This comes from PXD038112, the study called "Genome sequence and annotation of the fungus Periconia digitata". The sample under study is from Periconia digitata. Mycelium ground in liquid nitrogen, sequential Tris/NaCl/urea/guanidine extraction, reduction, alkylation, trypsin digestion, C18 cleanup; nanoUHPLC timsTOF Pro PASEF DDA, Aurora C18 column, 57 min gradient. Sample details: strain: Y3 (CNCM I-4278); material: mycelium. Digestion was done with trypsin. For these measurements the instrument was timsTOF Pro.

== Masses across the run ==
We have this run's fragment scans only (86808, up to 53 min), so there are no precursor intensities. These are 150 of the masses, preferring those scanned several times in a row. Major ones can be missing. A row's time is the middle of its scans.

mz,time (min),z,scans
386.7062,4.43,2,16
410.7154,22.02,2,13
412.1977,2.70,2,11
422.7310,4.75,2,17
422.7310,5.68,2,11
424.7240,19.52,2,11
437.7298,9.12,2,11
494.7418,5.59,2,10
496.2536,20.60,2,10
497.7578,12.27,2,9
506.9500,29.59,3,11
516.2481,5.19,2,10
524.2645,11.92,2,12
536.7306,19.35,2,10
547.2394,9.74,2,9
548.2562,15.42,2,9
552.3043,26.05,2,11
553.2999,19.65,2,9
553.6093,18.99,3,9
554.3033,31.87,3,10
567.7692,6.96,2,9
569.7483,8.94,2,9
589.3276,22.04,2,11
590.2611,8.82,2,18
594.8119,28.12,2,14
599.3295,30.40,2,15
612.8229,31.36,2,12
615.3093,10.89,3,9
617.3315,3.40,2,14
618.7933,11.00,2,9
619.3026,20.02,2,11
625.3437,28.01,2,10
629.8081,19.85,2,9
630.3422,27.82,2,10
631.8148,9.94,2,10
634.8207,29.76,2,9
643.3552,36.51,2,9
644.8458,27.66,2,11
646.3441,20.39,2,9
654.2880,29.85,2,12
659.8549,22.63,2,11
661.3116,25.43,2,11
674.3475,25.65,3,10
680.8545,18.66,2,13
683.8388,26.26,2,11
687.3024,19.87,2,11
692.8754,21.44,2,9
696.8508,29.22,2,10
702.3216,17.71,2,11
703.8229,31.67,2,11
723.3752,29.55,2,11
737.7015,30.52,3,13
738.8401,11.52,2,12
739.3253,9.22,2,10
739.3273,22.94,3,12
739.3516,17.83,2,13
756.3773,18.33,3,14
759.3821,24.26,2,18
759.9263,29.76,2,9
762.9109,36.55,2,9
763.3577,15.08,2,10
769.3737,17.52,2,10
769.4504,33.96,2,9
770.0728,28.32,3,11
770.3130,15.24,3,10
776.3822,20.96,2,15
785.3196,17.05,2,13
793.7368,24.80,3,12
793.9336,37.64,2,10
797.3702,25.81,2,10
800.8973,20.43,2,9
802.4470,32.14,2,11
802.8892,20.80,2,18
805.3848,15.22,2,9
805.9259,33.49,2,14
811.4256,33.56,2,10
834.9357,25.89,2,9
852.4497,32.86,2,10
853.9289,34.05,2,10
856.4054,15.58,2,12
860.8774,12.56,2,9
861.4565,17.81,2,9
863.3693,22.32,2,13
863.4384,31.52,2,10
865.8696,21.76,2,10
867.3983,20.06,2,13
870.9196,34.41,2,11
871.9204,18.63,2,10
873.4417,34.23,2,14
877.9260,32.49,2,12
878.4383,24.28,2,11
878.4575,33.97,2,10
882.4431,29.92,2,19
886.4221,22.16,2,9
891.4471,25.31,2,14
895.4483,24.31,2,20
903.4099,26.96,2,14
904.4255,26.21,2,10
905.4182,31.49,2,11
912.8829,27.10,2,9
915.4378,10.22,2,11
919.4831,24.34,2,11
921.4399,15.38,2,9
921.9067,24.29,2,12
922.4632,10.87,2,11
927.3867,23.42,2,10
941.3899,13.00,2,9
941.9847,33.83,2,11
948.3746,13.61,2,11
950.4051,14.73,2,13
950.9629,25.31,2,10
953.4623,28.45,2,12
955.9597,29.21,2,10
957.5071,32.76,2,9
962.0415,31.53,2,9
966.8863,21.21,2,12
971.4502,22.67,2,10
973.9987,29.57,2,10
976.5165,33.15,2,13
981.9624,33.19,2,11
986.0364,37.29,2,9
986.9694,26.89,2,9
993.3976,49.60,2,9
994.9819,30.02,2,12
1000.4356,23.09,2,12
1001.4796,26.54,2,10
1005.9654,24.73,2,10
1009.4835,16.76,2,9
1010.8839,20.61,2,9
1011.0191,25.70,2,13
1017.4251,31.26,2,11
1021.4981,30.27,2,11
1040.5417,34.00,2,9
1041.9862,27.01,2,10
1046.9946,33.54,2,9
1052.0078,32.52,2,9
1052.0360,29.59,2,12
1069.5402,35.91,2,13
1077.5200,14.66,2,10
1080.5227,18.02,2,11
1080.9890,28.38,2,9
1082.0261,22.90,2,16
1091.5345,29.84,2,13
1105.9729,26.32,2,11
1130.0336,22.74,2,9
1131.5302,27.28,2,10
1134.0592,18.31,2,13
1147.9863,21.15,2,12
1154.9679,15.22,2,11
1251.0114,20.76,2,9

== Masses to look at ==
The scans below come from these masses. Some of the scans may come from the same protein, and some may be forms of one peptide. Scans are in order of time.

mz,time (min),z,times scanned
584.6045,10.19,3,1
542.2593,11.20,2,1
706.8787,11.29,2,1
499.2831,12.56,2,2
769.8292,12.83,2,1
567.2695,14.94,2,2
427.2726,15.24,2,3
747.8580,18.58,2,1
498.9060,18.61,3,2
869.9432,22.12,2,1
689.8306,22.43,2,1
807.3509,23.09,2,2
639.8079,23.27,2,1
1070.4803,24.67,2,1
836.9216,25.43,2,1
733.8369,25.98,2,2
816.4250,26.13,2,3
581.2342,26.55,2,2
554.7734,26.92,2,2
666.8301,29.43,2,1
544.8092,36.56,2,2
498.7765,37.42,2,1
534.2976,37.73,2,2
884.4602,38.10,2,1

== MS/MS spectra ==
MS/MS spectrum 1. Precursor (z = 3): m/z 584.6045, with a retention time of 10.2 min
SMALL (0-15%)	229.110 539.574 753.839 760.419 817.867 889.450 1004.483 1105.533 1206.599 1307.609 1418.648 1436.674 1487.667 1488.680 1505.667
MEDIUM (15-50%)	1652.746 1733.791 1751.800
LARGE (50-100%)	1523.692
Ions assigned: 753.839 -> y13-NH3 2+, 760.419 -> y6, 817.867 -> y14-H2O 2+, 889.450 -> y7, 1004.483 -> y8, 1105.533 -> y9, 1206.599 -> y10, 1307.609 -> y11, 1418.648 -> y12-H2O, 1436.674 -> y12, 1505.667 -> y13-H2O, 1523.692 -> y13, 1652.746 -> y14, 1751.800 -> p
Peptide candidates:
  VESETTTDENKLEEK (near certain)
From: Glutaredoxin (PDIGIT_LOCUS5215, A0A9W4XP53)

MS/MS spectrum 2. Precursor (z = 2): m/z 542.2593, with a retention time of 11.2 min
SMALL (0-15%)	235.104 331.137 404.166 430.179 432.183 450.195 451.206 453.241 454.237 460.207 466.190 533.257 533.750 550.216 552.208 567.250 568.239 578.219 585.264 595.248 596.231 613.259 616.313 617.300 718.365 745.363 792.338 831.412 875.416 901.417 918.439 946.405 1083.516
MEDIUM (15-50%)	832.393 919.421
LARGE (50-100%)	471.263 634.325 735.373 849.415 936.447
Ions assigned: 235.104 -> b2, 331.137 -> b3-H2O, 432.183 -> b4-H2O, 450.195 -> b4, 454.237 -> y4-NH3, 466.190 -> internal SNTY, 471.263 -> y4, 533.257 -> p-H2O 2+, 533.750 -> p-NH3 2+, 585.264 -> a5, 595.248 -> b5-H2O, 596.231 -> b5-NH3, 613.259 -> b5, 617.300 -> y5-NH3, 634.325 -> y5, 735.373 -> y6, 831.412 -> y7-H2O, 832.393 -> y7-NH3, 849.415 -> y7, 918.439 -> y8-H2O, 919.421 -> y8-NH3, 936.447 -> y8, 1083.516 -> p
Peptide candidates:
  FSNTYPQAR (near certain)
From: Thioredoxin domain-containing protein (PDIGIT_LOCUS15277, A0A9W4UV69)

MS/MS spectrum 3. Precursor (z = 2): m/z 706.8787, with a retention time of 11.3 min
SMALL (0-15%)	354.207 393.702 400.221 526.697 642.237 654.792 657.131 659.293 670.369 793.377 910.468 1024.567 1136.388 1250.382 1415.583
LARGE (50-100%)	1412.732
Ions assigned: no assignments
Peptide candidates: unidentified

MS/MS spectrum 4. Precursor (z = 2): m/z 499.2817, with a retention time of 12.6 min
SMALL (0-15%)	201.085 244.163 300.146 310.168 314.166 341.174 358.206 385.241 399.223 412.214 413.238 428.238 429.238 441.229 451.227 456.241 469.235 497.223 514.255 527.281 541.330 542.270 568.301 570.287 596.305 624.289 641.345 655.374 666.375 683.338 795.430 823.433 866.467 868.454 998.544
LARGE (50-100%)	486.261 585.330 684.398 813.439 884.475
Ions assigned: 201.085 -> internal AE, 244.163 -> y2, 314.166 -> b3, 341.174 -> y3-NH3, 358.206 -> y3, 385.241 -> a4, 399.223 -> internal AEVV, 412.214 -> y4-NH3, 413.238 -> b4, 429.238 -> y4, 469.235 -> y5-NH3, 486.261 -> y5, 568.301 -> y6-NH3, 585.330 -> y6, 684.398 -> y7, 795.430 -> y8-H2O, 813.439 -> y8, 866.467 -> y9-H2O, 884.475 -> y9
Peptide candidates:
  IAEVVGANPK (near certain)
From: Thioredoxin domain-containing protein (PDIGIT_LOCUS15277, A0A9W4UV69)

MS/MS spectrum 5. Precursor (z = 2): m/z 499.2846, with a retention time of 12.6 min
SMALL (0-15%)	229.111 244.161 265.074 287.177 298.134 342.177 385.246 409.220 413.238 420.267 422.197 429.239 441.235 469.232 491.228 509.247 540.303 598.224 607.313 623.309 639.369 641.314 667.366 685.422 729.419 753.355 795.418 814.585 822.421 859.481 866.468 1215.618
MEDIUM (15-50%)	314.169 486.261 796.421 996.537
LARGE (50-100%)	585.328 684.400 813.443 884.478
The same precursor as scan 4 and at about the same time. Shared peaks include scan 4's b4, y2, y4, y5, y6, y7, y8 and y9.
Ions assigned: 244.161 -> y2, 314.169 -> b3, 342.177 -> internal VGAN, 413.238 -> b4, 429.239 -> y4, 469.232 -> y5-NH3, 486.261 -> y5, 585.328 -> y6, 667.366 -> y7-NH3, 684.400 -> y7, 795.418 -> y8-H2O, 796.421 -> y8-NH3, 813.443 -> y8, 866.468 -> y9-H2O, 884.478 -> y9
Peptide candidates:
  IAEVVGANPK (near certain)
From: Thioredoxin domain-containing protein (PDIGIT_LOCUS15277, A0A9W4UV69)

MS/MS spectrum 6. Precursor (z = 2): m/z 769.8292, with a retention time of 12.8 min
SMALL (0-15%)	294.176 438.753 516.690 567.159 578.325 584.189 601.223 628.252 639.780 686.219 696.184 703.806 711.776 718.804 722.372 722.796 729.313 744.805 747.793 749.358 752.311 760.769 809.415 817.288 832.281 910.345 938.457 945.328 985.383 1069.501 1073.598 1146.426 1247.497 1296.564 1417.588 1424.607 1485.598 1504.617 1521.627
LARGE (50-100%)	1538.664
Ions assigned: 294.176 -> y2, 578.325 -> y5, 584.189 -> b5-NH3, 601.223 -> b5, 639.780 -> y12-H2O 2+, 703.806 -> y13-H2O 2+, 722.372 -> y7, 809.415 -> y8, 817.288 -> b7, 938.457 -> y9, 1146.426 -> b11, 1296.564 -> y12, 1424.607 -> y13, 1538.664 -> p
Peptide candidates:
  NQNDEESGSNAVFK (near certain)
From: ABC transporter domain-containing protein (PDIGIT_LOCUS9328, A0A9W4UJW4)

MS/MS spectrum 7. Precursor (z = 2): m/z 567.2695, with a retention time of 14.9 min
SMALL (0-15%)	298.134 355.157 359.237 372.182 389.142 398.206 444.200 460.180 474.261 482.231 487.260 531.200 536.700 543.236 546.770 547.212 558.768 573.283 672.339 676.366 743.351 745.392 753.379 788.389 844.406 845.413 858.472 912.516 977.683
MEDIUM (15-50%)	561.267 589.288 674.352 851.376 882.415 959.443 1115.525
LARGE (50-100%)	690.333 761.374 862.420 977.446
Ions assigned: 355.157 -> b4-H2O, 359.237 -> y3, 372.182 -> y7-H2O 2+, 444.200 -> b5, 474.261 -> y4, 589.288 -> y5, 690.333 -> y6, 743.351 -> y7-H2O, 761.374 -> y7, 844.406 -> y8-H2O, 862.420 -> y8, 959.443 -> y9-H2O, 977.446 -> y9
Peptide candidates:
  GVDTATDDLAR (near certain)
From: Glutaredoxin (PDIGIT_LOCUS5215, A0A9W4XP53)

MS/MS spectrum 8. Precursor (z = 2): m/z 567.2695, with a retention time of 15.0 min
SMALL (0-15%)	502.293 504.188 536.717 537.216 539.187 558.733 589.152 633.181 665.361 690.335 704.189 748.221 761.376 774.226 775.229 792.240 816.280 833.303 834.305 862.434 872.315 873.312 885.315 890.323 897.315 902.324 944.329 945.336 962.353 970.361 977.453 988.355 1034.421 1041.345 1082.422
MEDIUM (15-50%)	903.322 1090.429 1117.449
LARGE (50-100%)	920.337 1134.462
Same precursor as scan 7 and at about the same time. The peaks in common include scan 7's y6, y7, y8 and y9.
Ions assigned: 690.335 -> y6, 761.376 -> y7, 862.434 -> y8, 977.453 -> y9
Peptide candidates:
  GVDTATDDLAR (very likely)
From: Glutaredoxin (PDIGIT_LOCUS5215, A0A9W4XP53)

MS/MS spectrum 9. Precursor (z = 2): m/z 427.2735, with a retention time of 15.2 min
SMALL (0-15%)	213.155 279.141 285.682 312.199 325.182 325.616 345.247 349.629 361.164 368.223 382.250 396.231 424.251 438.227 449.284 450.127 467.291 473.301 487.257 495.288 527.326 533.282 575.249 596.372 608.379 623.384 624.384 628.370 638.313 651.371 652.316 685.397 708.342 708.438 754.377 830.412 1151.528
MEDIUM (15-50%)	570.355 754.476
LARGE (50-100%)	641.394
Ions assigned: 213.155 -> b2, 285.682 -> y5 2+, 325.182 -> internal PQV, 345.247 -> y3, 424.251 -> internal PQVV, 473.301 -> y4, 570.355 -> y5, 641.394 -> y6, 754.476 -> y7
Peptide candidates:
  VIAPQVVK (near certain)
From: Thioredoxin domain-containing protein (PDIGIT_LOCUS15277, A0A9W4UV69)

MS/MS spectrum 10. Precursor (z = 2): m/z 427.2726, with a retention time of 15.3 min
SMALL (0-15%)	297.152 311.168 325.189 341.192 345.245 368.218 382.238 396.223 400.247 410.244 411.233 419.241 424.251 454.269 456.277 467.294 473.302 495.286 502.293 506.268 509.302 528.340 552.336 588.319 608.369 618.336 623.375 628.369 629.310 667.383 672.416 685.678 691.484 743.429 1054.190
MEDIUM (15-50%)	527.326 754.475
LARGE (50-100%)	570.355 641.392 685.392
Same precursor as scan 9 and at about the same time. Recurring here: scan 9's y3, y4, y5, y6 and y7.
Ions assigned: 297.152 -> internal APQ, 345.245 -> y3, 424.251 -> internal PQVV, 456.277 -> y4-NH3, 473.302 -> y4, 509.302 -> b5, 570.355 -> y5, 608.369 -> b6, 641.392 -> y6, 754.475 -> y7
Peptide candidates:
  VIAPQVVK (near certain)
From: Thioredoxin domain-containing protein (PDIGIT_LOCUS15277, A0A9W4UV69)

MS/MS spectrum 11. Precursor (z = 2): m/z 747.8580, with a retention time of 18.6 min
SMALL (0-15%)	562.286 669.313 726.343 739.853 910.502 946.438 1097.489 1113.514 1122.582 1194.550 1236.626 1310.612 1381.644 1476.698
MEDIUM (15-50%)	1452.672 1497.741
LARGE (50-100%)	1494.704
Ions assigned: 910.502 -> y8, 1122.582 -> y10, 1236.626 -> y11
Peptide candidates:
  EENPDHTVVDLAR (very likely)
From: ABC transporter domain-containing protein (PDIGIT_LOCUS9328, A0A9W4UJW4)

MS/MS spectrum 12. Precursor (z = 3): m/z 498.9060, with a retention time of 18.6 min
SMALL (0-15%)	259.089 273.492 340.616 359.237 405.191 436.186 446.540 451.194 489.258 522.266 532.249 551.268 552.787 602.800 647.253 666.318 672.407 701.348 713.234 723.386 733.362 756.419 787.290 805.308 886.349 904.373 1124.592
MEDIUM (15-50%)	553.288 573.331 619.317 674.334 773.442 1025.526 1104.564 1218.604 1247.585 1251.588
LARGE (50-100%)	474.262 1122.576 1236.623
Ions assigned: 259.089 -> b2, 359.237 -> y3, 474.262 -> y4, 552.787 -> y10-H2O 2+, 573.331 -> y5, 674.334 -> y12-H2O 2+, 756.419 -> y7-NH3, 773.442 -> y7, 805.308 -> b7-H2O, 904.373 -> b8-H2O, 1025.526 -> y9, 1104.564 -> y10-H2O, 1122.576 -> y10, 1218.604 -> y11-H2O, 1236.623 -> y11
Peptide candidates:
  EENPDHTVVDLAR (near certain)
From: ABC transporter domain-containing protein (PDIGIT_LOCUS9328, A0A9W4UJW4)

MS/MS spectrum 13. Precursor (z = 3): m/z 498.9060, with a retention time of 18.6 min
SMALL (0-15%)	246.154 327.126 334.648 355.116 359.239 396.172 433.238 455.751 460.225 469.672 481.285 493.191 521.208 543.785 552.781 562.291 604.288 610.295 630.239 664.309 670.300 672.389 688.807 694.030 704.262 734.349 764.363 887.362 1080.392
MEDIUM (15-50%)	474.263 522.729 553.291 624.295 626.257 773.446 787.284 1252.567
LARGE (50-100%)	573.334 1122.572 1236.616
The same precursor as scan 12 and at about the same time. Shared peaks include that scan's y3, y4, y5, y7, y10 and y11.
Ions assigned: 246.154 -> y2, 327.126 -> internal NPD, 355.116 -> b3-H2O, 359.239 -> y3, 455.751 -> y8 2+, 474.263 -> y4, 552.781 -> y10-H2O 2+, 553.291 -> y10-NH3 2+, 573.334 -> y5, 610.295 -> y11-NH3 2+, 672.389 -> y6, 704.262 -> b6-H2O, 773.446 -> y7, 1122.572 -> y10, 1236.616 -> y11
Peptide candidates:
  EENPDHTVVDLAR (near certain)
From: ABC transporter domain-containing protein (PDIGIT_LOCUS9328, A0A9W4UJW4)

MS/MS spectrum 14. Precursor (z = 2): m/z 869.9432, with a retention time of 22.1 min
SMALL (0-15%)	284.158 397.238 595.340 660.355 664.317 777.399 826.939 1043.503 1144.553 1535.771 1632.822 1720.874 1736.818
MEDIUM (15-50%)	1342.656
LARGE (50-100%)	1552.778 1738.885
Ions assigned: 284.158 -> b3, 397.238 -> b4, 595.340 -> b6, 664.317 -> y7, 1043.503 -> y11, 1144.553 -> y12, 1342.656 -> y14, 1535.771 -> b16, 1552.778 -> y16, 1738.885 -> p
Peptide candidates:
  SVPLPTTPNPASSNATGK (very likely)
From: Glutaredoxin (PDIGIT_LOCUS5215, A0A9W4XP53)

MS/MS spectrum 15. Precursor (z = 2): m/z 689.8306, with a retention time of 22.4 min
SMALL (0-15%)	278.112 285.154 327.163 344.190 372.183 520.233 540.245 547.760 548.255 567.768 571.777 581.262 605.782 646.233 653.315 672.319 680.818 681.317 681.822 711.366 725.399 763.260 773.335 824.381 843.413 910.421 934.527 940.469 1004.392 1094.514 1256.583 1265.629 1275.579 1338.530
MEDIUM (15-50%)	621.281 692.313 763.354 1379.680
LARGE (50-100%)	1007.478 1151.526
Ions assigned: 285.154 -> b3, 344.190 -> a4, 372.183 -> b4, 520.233 -> y4, 547.760 -> y10 2+, 621.281 -> y5, 680.818 -> p-H2O 2+, 681.317 -> p-NH3 2+, 692.313 -> y6, 763.354 -> y7, 910.421 -> y8, 1007.478 -> y9, 1094.514 -> y10, 1151.526 -> y11
Peptide candidates:
  NLGSPFAATEESR (near certain)
From: ABC transporter domain-containing protein (PDIGIT_LOCUS9328, A0A9W4UJW4)

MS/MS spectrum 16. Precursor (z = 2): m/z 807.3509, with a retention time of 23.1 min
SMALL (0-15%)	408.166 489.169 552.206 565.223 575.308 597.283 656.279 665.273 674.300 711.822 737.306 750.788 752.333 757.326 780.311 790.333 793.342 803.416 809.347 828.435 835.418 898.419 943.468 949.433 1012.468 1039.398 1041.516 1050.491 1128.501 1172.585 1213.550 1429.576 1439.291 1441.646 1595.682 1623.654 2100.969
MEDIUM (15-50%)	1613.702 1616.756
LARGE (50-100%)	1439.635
Ions assigned: 575.308 -> y5, 665.273 -> b6, 711.822 -> y12-NH3 2+, 780.311 -> b7, 949.433 -> y8, 1039.398 -> b9, 1050.491 -> y9, 1213.550 -> y10, 1439.635 -> y12, 1613.702 -> p
Peptide candidates:
  SSPEYTDMQTELGR (very likely)
From: ABC transporter domain-containing protein (PDIGIT_LOCUS9328, A0A9W4UJW4)

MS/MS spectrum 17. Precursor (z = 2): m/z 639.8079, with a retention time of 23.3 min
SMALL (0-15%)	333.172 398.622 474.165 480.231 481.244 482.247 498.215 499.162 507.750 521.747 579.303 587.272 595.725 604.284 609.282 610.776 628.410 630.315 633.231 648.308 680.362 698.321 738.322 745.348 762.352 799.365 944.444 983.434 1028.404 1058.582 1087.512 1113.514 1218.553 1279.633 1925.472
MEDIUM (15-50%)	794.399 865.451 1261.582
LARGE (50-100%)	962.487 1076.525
Ions assigned: no assignments
Peptide candidates: no reliable match

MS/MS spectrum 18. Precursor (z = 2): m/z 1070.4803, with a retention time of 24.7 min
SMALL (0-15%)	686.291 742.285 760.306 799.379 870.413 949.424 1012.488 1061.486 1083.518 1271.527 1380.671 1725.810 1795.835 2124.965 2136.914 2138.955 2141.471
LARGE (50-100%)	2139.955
Ions assigned: 686.291 -> y6, 742.285 -> b7-H2O, 760.306 -> b7, 799.379 -> y7, 870.413 -> y8, 1012.488 -> y10, 1061.486 -> p-H2O 2+, 1083.518 -> y11, 1380.671 -> y14, 1795.835 -> y18, 2139.955 -> p
Peptide candidates:
  QESAQSEPEAAAAALPDPDDK (very likely)
From: Glutaredoxin (PDIGIT_LOCUS5215, A0A9W4XP53)

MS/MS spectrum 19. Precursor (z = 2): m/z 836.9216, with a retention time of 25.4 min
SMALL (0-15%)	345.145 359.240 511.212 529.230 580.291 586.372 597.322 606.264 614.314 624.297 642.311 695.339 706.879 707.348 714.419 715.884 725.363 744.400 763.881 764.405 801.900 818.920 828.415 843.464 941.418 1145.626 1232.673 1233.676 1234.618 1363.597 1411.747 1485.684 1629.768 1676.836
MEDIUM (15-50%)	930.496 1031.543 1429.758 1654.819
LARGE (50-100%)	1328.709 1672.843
Ions assigned: 345.145 -> b3, 359.240 -> y3, 511.212 -> b5-H2O, 529.230 -> b5, 586.372 -> y5, 614.314 -> a6, 624.297 -> b6-H2O, 642.311 -> b6, 706.879 -> y13-NH3 2+, 714.419 -> y6, 763.881 -> y14-NH3 2+, 828.415 -> p-NH3 2+, 843.464 -> y7, 930.496 -> y8, 941.418 -> b9-H2O, 1031.543 -> y9, 1328.709 -> y12, 1411.747 -> y13-H2O, 1429.758 -> y13, 1672.843 -> p
Peptide candidates:
  ENTPSITSEQNLAIR (near certain)
From: Glutaredoxin (PDIGIT_LOCUS5215, A0A9W4XP53)

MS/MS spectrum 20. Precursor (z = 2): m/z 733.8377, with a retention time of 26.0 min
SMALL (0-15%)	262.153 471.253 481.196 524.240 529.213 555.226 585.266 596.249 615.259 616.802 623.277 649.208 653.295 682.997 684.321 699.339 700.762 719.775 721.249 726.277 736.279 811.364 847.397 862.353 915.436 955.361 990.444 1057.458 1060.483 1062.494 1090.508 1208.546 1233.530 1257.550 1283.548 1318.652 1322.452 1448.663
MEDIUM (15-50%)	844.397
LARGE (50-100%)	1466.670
Ions assigned: 471.253 -> y5-H2O, 623.277 -> b6, 844.397 -> y8, 915.436 -> y9, 1062.494 -> y10, 1233.530 -> b12, 1466.670 -> p
Peptide candidates:
  AADFFAPEETGPSK (very likely)
From: RNA helicase (PDIGIT_LOCUS9557, A0A9W4XWR7)

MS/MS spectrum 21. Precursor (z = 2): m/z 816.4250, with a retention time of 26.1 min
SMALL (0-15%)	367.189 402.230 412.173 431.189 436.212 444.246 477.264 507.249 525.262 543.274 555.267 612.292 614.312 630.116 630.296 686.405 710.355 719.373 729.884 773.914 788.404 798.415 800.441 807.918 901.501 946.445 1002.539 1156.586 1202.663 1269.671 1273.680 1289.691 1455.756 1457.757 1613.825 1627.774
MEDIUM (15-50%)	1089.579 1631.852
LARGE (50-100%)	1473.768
Ions assigned: 525.262 -> b6-H2O, 543.274 -> b6, 612.292 -> b7-H2O, 686.405 -> y6, 800.441 -> y7, 807.918 -> p-NH3 2+, 901.501 -> y8, 946.445 -> b10, 1002.539 -> y9, 1089.579 -> y10, 1156.586 -> b12, 1202.663 -> y11, 1269.671 -> b13, 1289.691 -> y12, 1455.756 -> y14-H2O, 1473.768 -> y14, 1631.852 -> p
Peptide candidates:
  SAPSSISTTNPLLSEK (near certain)
From: Glutaredoxin (PDIGIT_LOCUS5215, A0A9W4XP53)

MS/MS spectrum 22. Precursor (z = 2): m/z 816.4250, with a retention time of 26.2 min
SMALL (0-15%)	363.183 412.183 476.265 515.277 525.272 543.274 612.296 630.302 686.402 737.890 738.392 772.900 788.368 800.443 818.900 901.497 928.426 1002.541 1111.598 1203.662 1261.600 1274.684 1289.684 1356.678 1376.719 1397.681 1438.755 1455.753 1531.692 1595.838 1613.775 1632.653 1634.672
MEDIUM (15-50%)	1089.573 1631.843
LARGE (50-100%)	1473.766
The same precursor as scan 21 and at about the same time. The peaks in common include scan 21's b6, y6, y7, y8, y9, y10, y12 and y14.
Ions assigned: 363.183 -> y3, 412.183 -> b5-H2O, 476.265 -> y4, 515.277 -> a6, 525.272 -> b6-H2O, 543.274 -> b6, 612.296 -> b7-H2O, 630.302 -> b7, 686.402 -> y6, 772.900 -> y15 2+, 800.443 -> y7, 901.497 -> y8, 928.426 -> b10-H2O, 1002.541 -> y9, 1089.573 -> y10, 1289.684 -> y12, 1356.678 -> b14, 1376.719 -> y13, 1455.753 -> y14-H2O, 1473.766 -> y14, 1631.843 -> p
Peptide candidates:
  SAPSSISTTNPLLSEK (near certain)
From: Glutaredoxin (PDIGIT_LOCUS5215, A0A9W4XP53)

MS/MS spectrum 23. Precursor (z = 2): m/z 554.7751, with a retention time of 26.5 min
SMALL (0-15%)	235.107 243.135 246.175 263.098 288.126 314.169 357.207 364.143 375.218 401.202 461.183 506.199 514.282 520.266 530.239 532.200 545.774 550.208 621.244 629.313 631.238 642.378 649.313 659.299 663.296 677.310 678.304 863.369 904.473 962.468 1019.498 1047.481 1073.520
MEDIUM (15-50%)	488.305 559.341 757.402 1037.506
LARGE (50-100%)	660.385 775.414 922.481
Ions assigned: 235.107 -> internal DF-CO, 246.175 -> y2, 263.098 -> internal DF, 314.169 -> internal ALE, 357.207 -> y3-H2O, 375.218 -> y3, 401.202 -> internal DTAL, 488.305 -> y4, 532.200 -> b5-H2O, 545.774 -> p-H2O 2+, 550.208 -> b5, 559.341 -> y5, 621.244 -> b6, 642.378 -> y6-H2O, 660.385 -> y6, 757.402 -> y7-H2O, 775.414 -> y7, 863.369 -> b8, 904.473 -> y8-H2O, 922.481 -> y8, 1019.498 -> y9-H2O, 1037.506 -> y9
Peptide candidates:
  ADFDTALEVK (near certain)
From: Thioredoxin domain-containing protein (PDIGIT_LOCUS15277, A0A9W4UV69)

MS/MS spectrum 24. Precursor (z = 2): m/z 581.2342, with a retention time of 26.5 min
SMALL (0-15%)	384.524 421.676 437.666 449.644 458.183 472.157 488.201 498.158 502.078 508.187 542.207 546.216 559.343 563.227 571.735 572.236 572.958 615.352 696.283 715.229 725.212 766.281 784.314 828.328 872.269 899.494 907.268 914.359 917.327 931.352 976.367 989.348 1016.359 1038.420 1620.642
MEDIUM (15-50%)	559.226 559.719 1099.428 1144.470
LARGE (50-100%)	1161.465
Ions assigned: 488.201 -> y8 2+, 502.078 -> b4, 559.343 -> y5, 572.236 -> p-H2O 2+, 828.328 -> y7, 1161.465 -> p
Peptide candidates:
  ADFDTALEVK, carrying an iron(III) ion in place of three protons (+52.911 Da) at an undetermined site (toss-up)
From: Thioredoxin domain-containing protein (PDIGIT_LOCUS15277, A0A9W4UV69), if the peptide is right

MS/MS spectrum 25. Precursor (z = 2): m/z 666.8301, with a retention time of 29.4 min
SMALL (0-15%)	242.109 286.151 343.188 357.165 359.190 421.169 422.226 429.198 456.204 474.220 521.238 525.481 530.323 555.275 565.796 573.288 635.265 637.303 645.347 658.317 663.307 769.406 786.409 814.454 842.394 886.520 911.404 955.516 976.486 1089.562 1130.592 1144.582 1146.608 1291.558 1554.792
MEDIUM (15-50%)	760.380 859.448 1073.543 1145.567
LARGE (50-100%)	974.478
Ions assigned: 242.109 -> b3-H2O, 286.151 -> y2-H2O, 359.190 -> b4, 429.198 -> internal VDVD, 456.204 -> b5-H2O, 474.220 -> b5, 530.323 -> y4, 555.275 -> b6-H2O, 573.288 -> b6, 645.347 -> y5, 658.317 -> p-NH3 2+, 760.380 -> y6, 859.448 -> y7, 974.478 -> y8, 1073.543 -> y9, 1144.582 -> y10
Peptide candidates:
  STAVDVDDIIER (near certain)
From: RNA helicase (PDIGIT_LOCUS9557, A0A9W4XWR7)

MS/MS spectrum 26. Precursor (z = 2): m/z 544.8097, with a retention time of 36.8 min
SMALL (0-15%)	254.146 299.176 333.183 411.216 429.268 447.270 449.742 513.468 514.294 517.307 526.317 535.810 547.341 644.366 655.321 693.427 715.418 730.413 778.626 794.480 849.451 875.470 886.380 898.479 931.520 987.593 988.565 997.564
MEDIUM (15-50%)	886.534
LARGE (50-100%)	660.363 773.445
Ions assigned: 333.183 -> y3, 429.268 -> b4, 535.810 -> p-H2O 2+, 660.363 -> y6, 773.445 -> y7, 886.534 -> y8, 987.593 -> y9
Peptide candidates:
  TTLLDVLASR (near certain)
From: ABC transporter domain-containing protein (PDIGIT_LOCUS9328, A0A9W4UJW4)

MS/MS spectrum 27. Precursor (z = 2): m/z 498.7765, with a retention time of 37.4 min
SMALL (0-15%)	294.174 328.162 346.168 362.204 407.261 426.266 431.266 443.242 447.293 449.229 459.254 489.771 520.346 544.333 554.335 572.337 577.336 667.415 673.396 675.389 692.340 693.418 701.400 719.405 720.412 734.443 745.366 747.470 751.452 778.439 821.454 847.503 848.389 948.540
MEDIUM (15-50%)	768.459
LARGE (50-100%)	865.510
Ions assigned: 294.174 -> y2, 362.204 -> internal TFL, 407.261 -> y3, 459.254 -> internal PTFL, 489.771 -> p-H2O 2+, 520.346 -> y4, 572.337 -> internal PTFLL, 667.415 -> y5, 719.405 -> internal PTFLLF, 768.459 -> y6, 847.503 -> y7-H2O, 865.510 -> y7
Peptide candidates:
  MPTFLLFK (near certain)
From: Thioredoxin domain-containing protein (PDIGIT_LOCUS15277, A0A9W4UV69)

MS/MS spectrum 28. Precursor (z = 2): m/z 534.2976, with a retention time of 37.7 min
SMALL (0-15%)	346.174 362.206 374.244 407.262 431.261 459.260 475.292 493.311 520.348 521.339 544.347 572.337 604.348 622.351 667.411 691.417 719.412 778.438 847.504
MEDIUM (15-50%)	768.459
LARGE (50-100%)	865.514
Compared with scan 27, the neutral mass is about 71.04 Da heavier. Shared peaks include that scan's y3, y4, y5, y6 and y7.
Ions assigned: 346.174 -> internal PTF, 362.206 -> internal TFL, 374.244 -> internal FLL, 407.262 -> y3, 459.260 -> internal PTFL, 520.348 -> y4, 572.337 -> internal PTFLL, 667.411 -> y5, 719.412 -> internal PTFLLF, 768.459 -> y6, 847.504 -> y7-H2O, 865.514 -> y7
Peptide candidates:
  AMPTFLLFK (near certain)
From: Thioredoxin domain-containing protein (PDIGIT_LOCUS15277, A0A9W4UV69)

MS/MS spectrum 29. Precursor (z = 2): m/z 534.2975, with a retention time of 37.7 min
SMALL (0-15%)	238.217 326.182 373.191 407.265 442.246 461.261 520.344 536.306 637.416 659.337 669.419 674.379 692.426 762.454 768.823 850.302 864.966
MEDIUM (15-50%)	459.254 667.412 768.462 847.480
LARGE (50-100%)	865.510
Same precursor as scan 28 and at about the same time. Recurring here: scan 28's y3, y4, y5, y6 and y7.
Ions assigned: 407.265 -> y3, 459.254 -> internal PTFL, 520.344 -> y4, 667.412 -> y5, 768.462 -> y6, 865.510 -> y7
Peptide candidates:
  AMPTFLLFK (near certain)
From: Thioredoxin domain-containing protein (PDIGIT_LOCUS15277, A0A9W4UV69)

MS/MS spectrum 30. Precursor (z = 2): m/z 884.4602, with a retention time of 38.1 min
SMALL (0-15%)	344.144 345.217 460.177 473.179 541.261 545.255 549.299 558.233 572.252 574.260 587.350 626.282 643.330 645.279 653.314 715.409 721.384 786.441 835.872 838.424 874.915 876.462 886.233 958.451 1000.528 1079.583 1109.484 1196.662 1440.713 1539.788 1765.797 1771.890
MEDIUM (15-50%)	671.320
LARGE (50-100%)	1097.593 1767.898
Ions assigned: 344.144 -> internal VDE, 345.217 -> y3, 549.299 -> y10 2+, 572.252 -> b5, 587.350 -> y5, 643.330 -> a6, 653.314 -> b6-H2O, 671.320 -> b6, 715.409 -> y6, 786.441 -> y7, 1000.528 -> y9, 1079.583 -> y10-H2O, 1097.593 -> y10, 1196.662 -> y11, 1440.713 -> y13, 1539.788 -> y14, 1767.898 -> p
Peptide candidates:
  IDVDEVPDVAQELGIR (near certain)
From: Thioredoxin domain-containing protein (PDIGIT_LOCUS15277, A0A9W4UV69)

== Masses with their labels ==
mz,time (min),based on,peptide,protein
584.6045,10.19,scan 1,VESETTTDENKLEEK,Glutaredoxin (A0A9W4XP53)
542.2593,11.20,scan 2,FSNTYPQAR,Thioredoxin domain-containing protein (A0A9W4UV69)
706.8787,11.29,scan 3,not assigned,-
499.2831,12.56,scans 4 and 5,IAEVVGANPK,Thioredoxin domain-containing protein (A0A9W4UV69)
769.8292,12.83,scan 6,NQNDEESGSNAVFK,ABC transporter domain-containing protein (A0A9W4UJW4)
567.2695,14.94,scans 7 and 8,GVDTATDDLAR,Glutaredoxin (A0A9W4XP53)
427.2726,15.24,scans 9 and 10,VIAPQVVK,Thioredoxin domain-containing protein (A0A9W4UV69)
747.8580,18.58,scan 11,EENPDHTVVDLAR,ABC transporter domain-containing protein (A0A9W4UJW4)
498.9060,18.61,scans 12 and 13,EENPDHTVVDLAR,ABC transporter domain-containing protein (A0A9W4UJW4)
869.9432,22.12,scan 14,SVPLPTTPNPASSNATGK,Glutaredoxin (A0A9W4XP53)
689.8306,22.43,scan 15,NLGSPFAATEESR,ABC transporter domain-containing protein (A0A9W4UJW4)
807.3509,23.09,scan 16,SSPEYTDMQTELGR,ABC transporter domain-containing protein (A0A9W4UJW4)
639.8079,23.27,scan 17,not assigned,-
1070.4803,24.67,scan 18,QESAQSEPEAAAAALPDPDDK,Glutaredoxin (A0A9W4XP53)
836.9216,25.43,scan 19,ENTPSITSEQNLAIR,Glutaredoxin (A0A9W4XP53)
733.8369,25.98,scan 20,AADFFAPEETGPSK,RNA helicase (A0A9W4XWR7)
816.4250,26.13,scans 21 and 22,SAPSSISTTNPLLSEK,Glutaredoxin (A0A9W4XP53)
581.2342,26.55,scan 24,"ADFDTALEVK, carrying an iron(III) ion in place of three protons (+52.911 Da) at an undetermined site (only a guess)","Thioredoxin domain-containing protein (A0A9W4UV69), if the peptide is right"
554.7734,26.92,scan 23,ADFDTALEVK,Thioredoxin domain-containing protein (A0A9W4UV69)
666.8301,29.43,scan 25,STAVDVDDIIER,RNA helicase (A0A9W4XWR7)
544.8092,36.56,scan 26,TTLLDVLASR,ABC transporter domain-containing protein (A0A9W4UJW4)
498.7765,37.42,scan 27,MPTFLLFK,Thioredoxin domain-containing protein (A0A9W4UV69)
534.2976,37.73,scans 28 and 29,AMPTFLLFK,Thioredoxin domain-containing protein (A0A9W4UV69)
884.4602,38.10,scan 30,IDVDEVPDVAQELGIR,Thioredoxin domain-containing protein (A0A9W4UV69)

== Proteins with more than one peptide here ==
- Scans 1, 7, 8, 14, 18, 19, 21 and 22: 6 peptides of Glutaredoxin (PDIGIT_LOCUS5215, A0A9W4XP53). These scans cover residues 46-56, 124-138, 153-168, 201-239 and 308-322 of its 340 residues.
- Scans 2, 4, 5, 9, 10, 23, 27, 28, 29 and 30: 7 peptides of Thioredoxin domain-containing protein (PDIGIT_LOCUS15277, A0A9W4UV69). These scans cover residues 75-84, 102-118, 122-146 and 151-160 of its 175 residues. Scan 24 may belong here too.
- Scans 6, 11, 12, 13, 15, 16 and 26: 5 peptides of ABC transporter domain-containing protein (PDIGIT_LOCUS9328, A0A9W4UJW4). These scans cover residues 232-244, 254-266, 982-995, 1059-1068 and 1294-1307 of its 1659 residues.
- Scans 20 and 25: 2 peptides of RNA helicase (PDIGIT_LOCUS9557, A0A9W4XWR7). These scans cover residues 140-151 and 269-282 of its 811 residues.